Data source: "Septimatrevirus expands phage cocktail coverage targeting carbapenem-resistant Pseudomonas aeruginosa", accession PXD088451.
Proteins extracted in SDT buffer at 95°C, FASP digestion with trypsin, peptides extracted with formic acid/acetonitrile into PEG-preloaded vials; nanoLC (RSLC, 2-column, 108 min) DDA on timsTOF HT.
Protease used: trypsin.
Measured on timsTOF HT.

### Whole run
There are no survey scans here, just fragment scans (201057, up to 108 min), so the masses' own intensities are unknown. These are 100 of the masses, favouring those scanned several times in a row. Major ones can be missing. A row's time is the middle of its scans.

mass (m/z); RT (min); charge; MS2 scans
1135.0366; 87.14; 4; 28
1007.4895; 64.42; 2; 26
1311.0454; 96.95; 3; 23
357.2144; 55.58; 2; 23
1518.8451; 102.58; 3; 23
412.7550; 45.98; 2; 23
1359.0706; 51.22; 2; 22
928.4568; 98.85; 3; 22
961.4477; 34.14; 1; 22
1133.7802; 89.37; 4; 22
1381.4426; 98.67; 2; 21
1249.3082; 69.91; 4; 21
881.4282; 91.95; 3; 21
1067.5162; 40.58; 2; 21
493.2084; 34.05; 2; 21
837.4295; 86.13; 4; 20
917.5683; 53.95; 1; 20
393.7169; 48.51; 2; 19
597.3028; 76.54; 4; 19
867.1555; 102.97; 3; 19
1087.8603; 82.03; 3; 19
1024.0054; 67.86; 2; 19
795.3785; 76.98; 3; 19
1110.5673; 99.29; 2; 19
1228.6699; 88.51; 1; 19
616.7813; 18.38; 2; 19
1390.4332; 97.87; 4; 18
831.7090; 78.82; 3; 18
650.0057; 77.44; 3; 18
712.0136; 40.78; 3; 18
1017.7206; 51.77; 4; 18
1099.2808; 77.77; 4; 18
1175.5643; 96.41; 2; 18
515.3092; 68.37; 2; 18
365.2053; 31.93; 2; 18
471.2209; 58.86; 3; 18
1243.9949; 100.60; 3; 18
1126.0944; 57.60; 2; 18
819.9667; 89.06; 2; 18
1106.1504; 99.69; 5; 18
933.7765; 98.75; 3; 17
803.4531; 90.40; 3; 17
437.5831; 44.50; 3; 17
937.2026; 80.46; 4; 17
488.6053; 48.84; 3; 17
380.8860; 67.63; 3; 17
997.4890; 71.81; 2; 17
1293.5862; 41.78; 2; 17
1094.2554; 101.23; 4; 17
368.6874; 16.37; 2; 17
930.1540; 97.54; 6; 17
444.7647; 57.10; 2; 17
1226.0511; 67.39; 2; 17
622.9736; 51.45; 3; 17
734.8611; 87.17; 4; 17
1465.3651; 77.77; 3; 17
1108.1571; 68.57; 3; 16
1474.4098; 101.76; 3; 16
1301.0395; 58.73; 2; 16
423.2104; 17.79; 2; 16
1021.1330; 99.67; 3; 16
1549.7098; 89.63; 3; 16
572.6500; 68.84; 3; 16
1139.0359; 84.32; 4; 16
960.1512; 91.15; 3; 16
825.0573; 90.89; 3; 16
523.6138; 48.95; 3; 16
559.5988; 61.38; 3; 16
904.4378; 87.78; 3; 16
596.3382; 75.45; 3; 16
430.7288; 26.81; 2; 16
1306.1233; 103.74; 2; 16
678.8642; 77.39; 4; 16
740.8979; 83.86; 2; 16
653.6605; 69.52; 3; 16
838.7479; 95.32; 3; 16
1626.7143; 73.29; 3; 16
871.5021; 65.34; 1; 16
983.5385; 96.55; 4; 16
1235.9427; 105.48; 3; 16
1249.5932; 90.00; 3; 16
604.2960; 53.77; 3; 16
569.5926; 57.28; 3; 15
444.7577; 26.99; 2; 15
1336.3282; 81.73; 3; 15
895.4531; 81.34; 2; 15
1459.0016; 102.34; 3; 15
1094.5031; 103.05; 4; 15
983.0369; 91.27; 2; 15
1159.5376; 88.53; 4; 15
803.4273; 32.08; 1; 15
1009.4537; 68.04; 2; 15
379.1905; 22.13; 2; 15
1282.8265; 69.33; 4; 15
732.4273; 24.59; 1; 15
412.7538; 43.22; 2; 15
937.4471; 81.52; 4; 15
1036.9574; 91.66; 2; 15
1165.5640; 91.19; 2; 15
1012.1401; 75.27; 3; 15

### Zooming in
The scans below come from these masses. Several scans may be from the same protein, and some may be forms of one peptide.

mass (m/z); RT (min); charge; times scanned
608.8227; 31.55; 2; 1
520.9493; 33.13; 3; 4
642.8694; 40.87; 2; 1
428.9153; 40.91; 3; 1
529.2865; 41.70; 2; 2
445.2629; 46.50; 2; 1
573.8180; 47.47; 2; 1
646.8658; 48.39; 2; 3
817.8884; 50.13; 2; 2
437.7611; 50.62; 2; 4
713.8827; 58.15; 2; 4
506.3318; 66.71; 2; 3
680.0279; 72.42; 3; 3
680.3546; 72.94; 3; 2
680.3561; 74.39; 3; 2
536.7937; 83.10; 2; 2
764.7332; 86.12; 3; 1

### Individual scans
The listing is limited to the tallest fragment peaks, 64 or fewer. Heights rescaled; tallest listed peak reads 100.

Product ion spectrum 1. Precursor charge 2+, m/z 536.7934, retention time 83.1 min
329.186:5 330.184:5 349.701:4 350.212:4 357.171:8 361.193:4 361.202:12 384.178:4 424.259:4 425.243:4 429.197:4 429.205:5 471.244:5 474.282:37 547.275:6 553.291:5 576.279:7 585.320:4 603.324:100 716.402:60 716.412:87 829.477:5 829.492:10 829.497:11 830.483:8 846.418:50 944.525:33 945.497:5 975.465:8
Best hit: GADLLELWR
Match probability: 99%
Assigned peaks: 603.324 -> y4; 716.412 -> y5; 474.282 -> y3; 944.525 -> y7; 361.202 -> y2; 829.492 -> y6; 357.171 -> b4; 471.244 -> int(DLLE); 585.320 -> y4-H2O; 349.701 -> y5-H2O++

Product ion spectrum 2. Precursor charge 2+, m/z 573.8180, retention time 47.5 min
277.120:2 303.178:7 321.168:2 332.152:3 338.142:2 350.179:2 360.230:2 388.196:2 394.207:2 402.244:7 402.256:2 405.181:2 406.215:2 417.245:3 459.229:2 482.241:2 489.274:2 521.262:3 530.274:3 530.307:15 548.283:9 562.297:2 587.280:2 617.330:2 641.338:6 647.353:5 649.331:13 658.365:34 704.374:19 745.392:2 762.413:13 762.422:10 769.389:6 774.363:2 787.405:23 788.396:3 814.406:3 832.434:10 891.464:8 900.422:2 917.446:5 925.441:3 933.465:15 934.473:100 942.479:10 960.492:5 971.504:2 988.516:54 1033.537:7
Best hit: LVFEQQVQR
Match probability: 99%
Assigned peaks: 934.473 -> y7; 658.365 -> y5; 787.405 -> y6; 530.307 -> y4; 402.244 -> y3; 303.178 -> y2; 1033.537 -> y8; 769.389 -> y6-H2O; 641.338 -> y5-NH3; 917.446 -> y7-NH3; 394.207 -> y6++; 489.274 -> b4; 745.392 -> b6; 277.120 -> int(FE); 360.230 -> b3; 617.330 -> b5; 459.229 -> y7-NH3++; 321.168 -> y5-NH3++
Further peaks fit a co-eluting peptide: DAQQGVMELR [z=2] - 417.245 -> y3; 548.283 -> y4; 647.353 -> y5; 704.374 -> y6; 832.434 -> y7; 960.492 -> y8

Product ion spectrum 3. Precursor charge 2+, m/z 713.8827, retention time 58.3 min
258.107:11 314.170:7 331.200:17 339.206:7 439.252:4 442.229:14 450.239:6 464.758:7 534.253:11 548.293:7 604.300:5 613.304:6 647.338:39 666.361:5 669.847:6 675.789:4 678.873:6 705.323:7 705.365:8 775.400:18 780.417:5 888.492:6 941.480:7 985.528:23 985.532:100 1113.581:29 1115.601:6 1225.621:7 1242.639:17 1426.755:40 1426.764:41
Best hit: ALEQPLQLTEER
Match probability: 99%
Assigned peaks: 985.532 -> y8; 1426.755 -> parent; 647.338 -> y5; 1113.581 -> y9; 775.400 -> y6; 1242.639 -> y10; 442.229 -> b4; 534.253 -> y4; 258.107 -> int(EQ); 705.365 -> parent-NH3++; 548.293 -> y9-H2O++; 1225.621 -> y10-NH3; 314.170 -> b3; 339.206 -> int(QPL); 888.492 -> y7; 613.304 -> y10-NH3++; 669.847 -> y11-NH3++; 780.417 -> b7

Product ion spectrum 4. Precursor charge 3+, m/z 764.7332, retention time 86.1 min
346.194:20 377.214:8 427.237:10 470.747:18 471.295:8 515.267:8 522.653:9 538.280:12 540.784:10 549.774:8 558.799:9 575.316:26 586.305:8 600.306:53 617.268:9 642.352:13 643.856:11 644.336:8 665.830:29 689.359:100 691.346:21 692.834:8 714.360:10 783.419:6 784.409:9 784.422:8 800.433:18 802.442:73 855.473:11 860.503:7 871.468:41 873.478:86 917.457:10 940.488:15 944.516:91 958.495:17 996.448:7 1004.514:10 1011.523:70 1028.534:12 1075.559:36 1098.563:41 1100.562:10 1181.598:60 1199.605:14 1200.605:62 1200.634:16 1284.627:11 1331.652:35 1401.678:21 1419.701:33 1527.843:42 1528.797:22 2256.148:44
Best hit: LPIFSGQGASASTMAAINDLATR
Match probability: 90%
Assigned peaks: 689.359 -> y6; 944.516 -> y9; 873.478 -> y8; 802.442 -> y7; 1011.523 -> b11-H2O; 1200.605 -> b13-NH3; 1098.563 -> b12-H2O; 871.468 -> b9; 1075.559 -> y10; 1419.701 -> b15; 575.316 -> y5; 1401.678 -> b15-H2O; 800.433 -> b8; 958.495 -> b10; 940.488 -> b10-H2O; 1199.605 -> b13-H2O; 538.280 -> y10++; 855.473 -> y8-H2O; 471.295 -> b4; 784.422 -> y7-H2O

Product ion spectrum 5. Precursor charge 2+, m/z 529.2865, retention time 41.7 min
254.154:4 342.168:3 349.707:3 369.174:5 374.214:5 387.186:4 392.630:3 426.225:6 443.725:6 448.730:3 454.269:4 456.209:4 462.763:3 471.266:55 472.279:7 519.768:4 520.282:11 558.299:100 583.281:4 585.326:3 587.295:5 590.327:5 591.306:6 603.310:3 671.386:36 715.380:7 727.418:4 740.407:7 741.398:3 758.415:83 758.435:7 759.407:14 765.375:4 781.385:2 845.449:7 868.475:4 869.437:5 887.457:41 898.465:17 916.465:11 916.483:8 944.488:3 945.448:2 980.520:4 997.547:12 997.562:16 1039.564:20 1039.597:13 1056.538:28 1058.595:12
Best hit: GIESLSPAQR
Match probability: 99%
Assigned peaks: 558.299 -> y5; 758.415 -> y7; 471.266 -> y4; 887.457 -> y8; 671.386 -> y6; 520.282 -> parent-H2O++; 740.407 -> y7-H2O; 369.174 -> b4-H2O; 869.437 -> y8-H2O; 374.214 -> y3; 387.186 -> b4

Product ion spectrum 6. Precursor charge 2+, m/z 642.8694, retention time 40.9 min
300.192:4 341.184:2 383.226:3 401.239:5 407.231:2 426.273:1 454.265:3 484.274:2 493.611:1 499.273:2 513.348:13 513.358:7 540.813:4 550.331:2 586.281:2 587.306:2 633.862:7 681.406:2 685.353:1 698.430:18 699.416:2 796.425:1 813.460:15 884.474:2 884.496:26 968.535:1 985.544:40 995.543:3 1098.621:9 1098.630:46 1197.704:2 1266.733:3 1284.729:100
Best hit: SVLTADGQPLKR
Match probability: 99%
Assigned peaks: 1284.729 -> parent; 1098.630 -> y10; 985.544 -> y9; 884.496 -> y8; 698.430 -> y6; 813.460 -> y7; 513.348 -> y4; 633.862 -> parent-H2O++; 401.239 -> b4; 300.192 -> b3; 540.813 -> y10-H2O++; 383.226 -> b4-H2O; 454.265 -> b5-H2O; 407.231 -> y7++; 1197.704 -> y11; 681.406 -> y6-NH3; 587.306 -> b6; 484.274 -> y9-H2O++; 796.425 -> y7-NH3

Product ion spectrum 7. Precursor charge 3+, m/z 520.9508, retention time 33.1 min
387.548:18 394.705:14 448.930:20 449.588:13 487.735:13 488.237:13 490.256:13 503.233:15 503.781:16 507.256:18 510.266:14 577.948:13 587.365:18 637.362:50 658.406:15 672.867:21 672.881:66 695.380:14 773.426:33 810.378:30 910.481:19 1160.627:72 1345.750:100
Best hit: SEALHLHDAGNIKR
Match probability: 99%
Assigned peaks: 1160.627 -> y10; 672.881 -> y12++; 637.362 -> y11++; 773.426 -> y7; 910.481 -> y8; 587.365 -> y5; 503.781 -> y9-NH3++; 658.406 -> y6; 503.233 -> int(HLHD); 394.705 -> b7++; 488.237 -> b9++ M+1; 487.735 -> b9++

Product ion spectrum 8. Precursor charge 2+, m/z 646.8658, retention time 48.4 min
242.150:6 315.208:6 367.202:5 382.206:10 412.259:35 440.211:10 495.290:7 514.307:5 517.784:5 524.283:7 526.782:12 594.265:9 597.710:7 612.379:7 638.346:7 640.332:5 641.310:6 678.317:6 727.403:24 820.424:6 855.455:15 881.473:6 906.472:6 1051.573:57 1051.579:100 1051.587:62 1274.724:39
Best hit: QIPVQDVTPPAK
Match probability: 99%
Assigned peaks: 1051.579 -> y10; 412.259 -> y4; 727.403 -> y7; 855.455 -> y8; 495.290 -> y5-H2O; 612.379 -> y6; 638.346 -> parent-NH3++; 315.208 -> y3; 881.473 -> b8; 242.150 -> b2; 367.202 -> int(TPPA); 517.784 -> y10-NH3++; 640.332 -> int(PVQDVT)

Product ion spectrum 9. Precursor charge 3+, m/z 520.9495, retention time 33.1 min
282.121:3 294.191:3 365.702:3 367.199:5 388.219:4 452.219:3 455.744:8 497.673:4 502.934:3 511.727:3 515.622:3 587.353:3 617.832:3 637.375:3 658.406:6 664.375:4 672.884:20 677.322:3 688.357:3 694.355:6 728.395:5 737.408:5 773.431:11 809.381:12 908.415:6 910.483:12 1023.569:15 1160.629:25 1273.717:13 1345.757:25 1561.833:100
The same precursor as scan 7 and at about the same time. The peaks in common include scan 7's y5, y6, y7, y8, y10 and y12++.
Best hit: SEALHLHDAGNIKR
Match probability: 99%
Assigned peaks: 1160.629 -> y10; 672.884 -> y12++; 1023.569 -> y9; 1273.717 -> y11; 910.483 -> y8; 773.431 -> y7; 455.744 -> y8++; 658.406 -> y6; 737.408 -> y13++; 728.395 -> y13-H2O++; 664.375 -> y12-NH3++; 587.353 -> y5; 452.219 -> b8++

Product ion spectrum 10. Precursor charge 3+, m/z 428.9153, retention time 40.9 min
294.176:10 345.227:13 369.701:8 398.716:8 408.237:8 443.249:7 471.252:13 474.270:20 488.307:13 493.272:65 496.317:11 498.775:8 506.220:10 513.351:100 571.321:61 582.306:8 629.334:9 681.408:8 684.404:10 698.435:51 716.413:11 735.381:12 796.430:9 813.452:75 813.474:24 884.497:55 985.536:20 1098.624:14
The same neutral mass as scan 6, in a different charge state and at about the same time. The peaks in common include scan 6's y4, y6, y7, y8, y9 and y10.
Best hit: SVLTADGQPLKR
Match probability: 99%
Assigned peaks: 513.351 -> y4; 813.452 -> y7; 493.272 -> y9++; 884.497 -> y8; 698.435 -> y6; 985.536 -> y9; 1098.624 -> y10; 496.317 -> y4-NH3; 796.430 -> y7-NH3; 681.408 -> y6-NH3; 398.716 -> y7-NH3++

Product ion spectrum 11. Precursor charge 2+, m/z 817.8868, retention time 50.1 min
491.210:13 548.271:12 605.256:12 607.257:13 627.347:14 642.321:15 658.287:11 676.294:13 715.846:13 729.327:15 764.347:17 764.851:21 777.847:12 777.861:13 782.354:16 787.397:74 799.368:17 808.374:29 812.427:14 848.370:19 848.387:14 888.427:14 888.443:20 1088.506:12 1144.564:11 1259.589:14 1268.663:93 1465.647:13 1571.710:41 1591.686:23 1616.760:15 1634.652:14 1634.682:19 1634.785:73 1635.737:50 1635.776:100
Best hit: FDIDGGAATPAASDAAGK
Match probability: 90%
Assigned peaks: 787.397 -> y9; 888.443 -> y10; 729.327 -> b8-H2O; 848.387 -> b9; 1259.589 -> y15; 491.210 -> b4; 676.294 -> b7; 548.271 -> y6; 605.256 -> b6; 658.287 -> b7-H2O; 1144.564 -> y14

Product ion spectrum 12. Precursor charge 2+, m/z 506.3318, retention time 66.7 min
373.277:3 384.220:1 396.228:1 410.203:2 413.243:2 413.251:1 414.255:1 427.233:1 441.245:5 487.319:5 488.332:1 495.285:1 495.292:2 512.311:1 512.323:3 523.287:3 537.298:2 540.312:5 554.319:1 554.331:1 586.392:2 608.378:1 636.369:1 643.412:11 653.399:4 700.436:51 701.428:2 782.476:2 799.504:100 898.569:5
Best hit: LVVGGVNLIK
Match probability: 99%
Assigned peaks: 799.504 -> y8; 700.436 -> y7; 643.412 -> y6; 487.319 -> y4; 898.569 -> y9; 373.277 -> y3; 586.392 -> y5; 782.476 -> y8-NH3

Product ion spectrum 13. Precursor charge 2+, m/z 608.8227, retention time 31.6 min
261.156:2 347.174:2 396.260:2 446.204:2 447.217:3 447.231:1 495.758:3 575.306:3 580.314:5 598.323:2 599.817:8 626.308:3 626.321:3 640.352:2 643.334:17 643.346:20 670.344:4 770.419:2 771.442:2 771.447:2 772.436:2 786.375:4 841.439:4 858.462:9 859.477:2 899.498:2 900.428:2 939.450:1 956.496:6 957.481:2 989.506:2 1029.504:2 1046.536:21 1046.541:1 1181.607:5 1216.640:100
Best hit: GLGMSKPVADNK
Match probability: 99%
Assigned peaks: 1216.640 -> parent; 1046.536 -> y10; 643.346 -> y6; 858.462 -> y8; 599.817 -> parent-H2O++; 956.496 -> b10; 580.314 -> y11++; 841.439 -> y8-NH3; 626.308 -> y6-NH3; 447.217 -> y4; 261.156 -> y2; 771.442 -> y7; 989.506 -> y9; 446.204 -> b5; 1029.504 -> y10-NH3; 396.260 -> int(KPVA); 347.174 -> int(MSK); 770.419 -> b8; 939.450 -> b10-NH3

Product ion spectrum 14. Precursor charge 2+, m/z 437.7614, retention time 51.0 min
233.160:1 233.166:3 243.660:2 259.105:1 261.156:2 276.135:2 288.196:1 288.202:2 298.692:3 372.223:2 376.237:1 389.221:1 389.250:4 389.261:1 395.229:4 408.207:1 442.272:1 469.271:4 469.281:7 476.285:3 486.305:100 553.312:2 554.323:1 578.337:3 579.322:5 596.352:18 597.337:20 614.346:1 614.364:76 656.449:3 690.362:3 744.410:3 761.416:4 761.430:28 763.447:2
Best hit: LFQPTIR
Match probability: 98%
Assigned peaks: 486.305 -> y4; 614.364 -> y5; 761.430 -> y6; 597.337 -> y5-NH3; 596.352 -> y5-H2O; 469.281 -> y4-NH3; 389.250 -> y3; 233.166 -> a2; 744.410 -> y6-NH3; 276.135 -> int(FQ); 288.202 -> y2; 243.660 -> y4++; 372.223 -> y3-NH3; 261.156 -> b2; 389.221 -> b3

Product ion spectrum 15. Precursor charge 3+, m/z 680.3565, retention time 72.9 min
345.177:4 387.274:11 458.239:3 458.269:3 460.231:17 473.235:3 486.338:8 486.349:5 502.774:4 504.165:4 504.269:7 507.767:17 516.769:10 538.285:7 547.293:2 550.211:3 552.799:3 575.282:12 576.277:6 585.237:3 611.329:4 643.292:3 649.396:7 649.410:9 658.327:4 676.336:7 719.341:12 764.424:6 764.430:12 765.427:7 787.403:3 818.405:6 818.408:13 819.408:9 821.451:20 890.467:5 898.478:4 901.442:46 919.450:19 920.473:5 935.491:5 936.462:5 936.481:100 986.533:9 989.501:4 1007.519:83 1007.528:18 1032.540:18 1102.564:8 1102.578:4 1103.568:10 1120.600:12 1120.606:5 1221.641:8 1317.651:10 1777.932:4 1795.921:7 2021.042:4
Best hit: DKPSFSGVTLAN[Deamidated]GDYVVIR
Match probability: 99%
Assigned peaks: 936.481 -> y8; 1007.519 -> y9; 901.442 -> b9-H2O; 821.451 -> y7; 919.450 -> b9; 1032.540 -> b10; 460.231 -> b9++; 507.767 -> b10-H2O++; 575.282 -> b5; 719.341 -> b7; 764.430 -> y6; 1120.600 -> y10; 387.274 -> y3; 516.769 -> b10++; 1103.568 -> b11; 649.410 -> y5; 1221.641 -> y11; 486.338 -> y4; 504.269 -> y9++; 765.427 -> y6 M+1; 1795.921 -> y17; 818.405 -> b8; 345.177 -> int(SGVT); 1777.932 -> y17-H2O; 1102.578 -> y10-H2O; 611.329 -> y11++; 898.478 -> y17++; 989.501 -> y9-H2O

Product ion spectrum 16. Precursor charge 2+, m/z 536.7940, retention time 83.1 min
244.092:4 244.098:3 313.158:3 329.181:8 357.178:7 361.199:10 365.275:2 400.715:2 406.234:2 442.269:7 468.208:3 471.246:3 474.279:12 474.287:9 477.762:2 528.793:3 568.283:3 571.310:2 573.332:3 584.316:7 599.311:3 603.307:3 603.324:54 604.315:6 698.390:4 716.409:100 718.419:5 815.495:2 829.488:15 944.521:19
Same precursor as scan 1 and at about the same time. Recurring here: that scan's b4, y2, y3, y4, y5, y6 and y7.
Best hit: GADLLELWR
Match probability: 99%
Assigned peaks: 716.409 -> y5; 603.324 -> y4; 944.521 -> y7; 829.488 -> y6; 474.279 -> y3; 361.199 -> y2; 329.181 -> a4; 357.178 -> b4; 698.390 -> y5-H2O; 244.092 -> b3; 471.246 -> int(DLLE); 599.311 -> b6; 571.310 -> a6

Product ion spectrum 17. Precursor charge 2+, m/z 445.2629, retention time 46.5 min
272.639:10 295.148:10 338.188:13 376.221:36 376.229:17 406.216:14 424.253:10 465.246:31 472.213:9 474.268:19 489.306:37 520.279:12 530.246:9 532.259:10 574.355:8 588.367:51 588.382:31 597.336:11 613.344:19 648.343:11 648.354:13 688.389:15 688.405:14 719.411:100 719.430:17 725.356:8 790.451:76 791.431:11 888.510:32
Best hit: VAMVLTGAK
Match probability: 99%
Assigned peaks: 719.411 -> y7; 790.451 -> y8; 588.367 -> y6; 489.306 -> y5; 376.221 -> y4; 597.336 -> b6-H2O

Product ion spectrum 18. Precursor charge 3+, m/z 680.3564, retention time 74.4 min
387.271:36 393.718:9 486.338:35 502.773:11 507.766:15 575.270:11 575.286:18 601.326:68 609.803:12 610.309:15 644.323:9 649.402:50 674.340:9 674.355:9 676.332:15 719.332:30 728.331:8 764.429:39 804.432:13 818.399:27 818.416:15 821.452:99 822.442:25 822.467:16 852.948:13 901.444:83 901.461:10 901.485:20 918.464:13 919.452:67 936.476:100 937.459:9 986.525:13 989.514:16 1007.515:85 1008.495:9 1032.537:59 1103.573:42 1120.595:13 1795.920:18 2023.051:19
Same precursor as scan 15. The peaks in common include that scan's y4, y5, y6, y7, y8, y9, y10 and y17.
Best hit: DKPSFSGVTLAN[Deamidated]GDYVVIR
Match probability: 99%
Assigned peaks: 936.476 -> y8; 821.452 -> y7; 1007.515 -> y9; 901.444 -> b9-H2O; 919.452 -> b9; 1032.537 -> b10; 649.402 -> y5; 1103.573 -> b11; 764.429 -> y6; 387.271 -> y3; 486.338 -> y4; 719.332 -> b7; 818.399 -> b8; 575.286 -> b5; 1795.920 -> y17; 610.309 -> b12++ M+1; 507.766 -> b10-H2O++; 918.464 -> y8-H2O; 1120.595 -> y10; 804.432 -> y7-NH3; 609.803 -> b12++; 674.355 -> parent-H2O+++

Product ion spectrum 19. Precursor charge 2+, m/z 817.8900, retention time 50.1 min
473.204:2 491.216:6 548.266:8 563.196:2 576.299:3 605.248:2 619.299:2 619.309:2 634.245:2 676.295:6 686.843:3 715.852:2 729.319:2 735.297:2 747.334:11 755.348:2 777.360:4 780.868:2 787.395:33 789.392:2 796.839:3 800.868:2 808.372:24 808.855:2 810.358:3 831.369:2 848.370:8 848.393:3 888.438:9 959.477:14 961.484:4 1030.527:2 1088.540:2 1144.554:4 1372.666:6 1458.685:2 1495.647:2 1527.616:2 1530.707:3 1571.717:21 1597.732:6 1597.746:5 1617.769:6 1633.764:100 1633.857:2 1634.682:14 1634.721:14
Same precursor as scan 11 and at about the same time. The peaks in common include that scan's b4, b6, b7, b9, y6, y9, y10 and y14.
Best hit: FDIDGGAATPAASDAAGK
Match probability: 90%
Assigned peaks: 787.395 -> y9; 959.477 -> y11; 747.334 -> b8; 888.438 -> y10; 548.266 -> y6; 848.370 -> b9; 491.216 -> b4; 1372.666 -> y16; 676.295 -> b7; 1144.554 -> y14; 686.843 -> y16++; 729.319 -> b8-H2O; 619.309 -> y7; 1030.527 -> y12; 473.204 -> b4-H2O; 605.248 -> b6

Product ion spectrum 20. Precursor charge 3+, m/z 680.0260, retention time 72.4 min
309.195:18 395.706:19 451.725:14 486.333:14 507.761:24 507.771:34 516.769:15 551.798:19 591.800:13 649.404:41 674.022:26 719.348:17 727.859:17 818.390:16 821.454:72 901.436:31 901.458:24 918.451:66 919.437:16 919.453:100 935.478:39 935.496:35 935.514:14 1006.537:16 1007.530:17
Against scan 18, this peptide measures about 0.99 Da lighter. Recurring here: that scan's b7, b8, b9, y4, y5 and y7. Shifted by that mass: that scan's y8 to 935.496, y9 to 1006.537.
Best hit: DKPSFSGVTLANGDYVVIR
Match probability: 90%
Assigned peaks: 919.453 -> b9; 821.454 -> y7; 918.451 -> y8-NH3; 649.404 -> y5; 935.496 -> y8; 507.771 -> b10-H2O++; 901.436 -> b9-H2O; 674.022 -> parent-H2O+++; 551.798 -> y10-NH3++; 719.348 -> b7; 1006.537 -> y9; 818.390 -> b8; 516.769 -> b10++; 451.725 -> b9-NH3++; 486.333 -> y4

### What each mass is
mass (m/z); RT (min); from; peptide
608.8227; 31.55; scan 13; GLGMSKPVADNK
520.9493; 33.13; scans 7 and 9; SEALHLHDAGNIKR
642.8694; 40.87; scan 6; SVLTADGQPLKR
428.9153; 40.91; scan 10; SVLTADGQPLKR
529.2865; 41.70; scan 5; GIESLSPAQR
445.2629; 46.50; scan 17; VAMVLTGAK
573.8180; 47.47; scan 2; LVFEQQVQR
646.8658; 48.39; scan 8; QIPVQDVTPPAK
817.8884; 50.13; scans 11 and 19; FDIDGGAATPAASDAAGK
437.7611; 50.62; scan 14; LFQPTIR
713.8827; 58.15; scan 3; ALEQPLQLTEER
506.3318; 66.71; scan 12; LVVGGVNLIK
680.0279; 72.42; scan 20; DKPSFSGVTLANGDYVVIR
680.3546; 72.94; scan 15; DKPSFSGVTLAN[Deamidated]GDYVVIR
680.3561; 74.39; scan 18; DKPSFSGVTLAN[Deamidated]GDYVVIR
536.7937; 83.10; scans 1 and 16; GADLLELWR
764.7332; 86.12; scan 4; LPIFSGQGASASTMAAINDLATR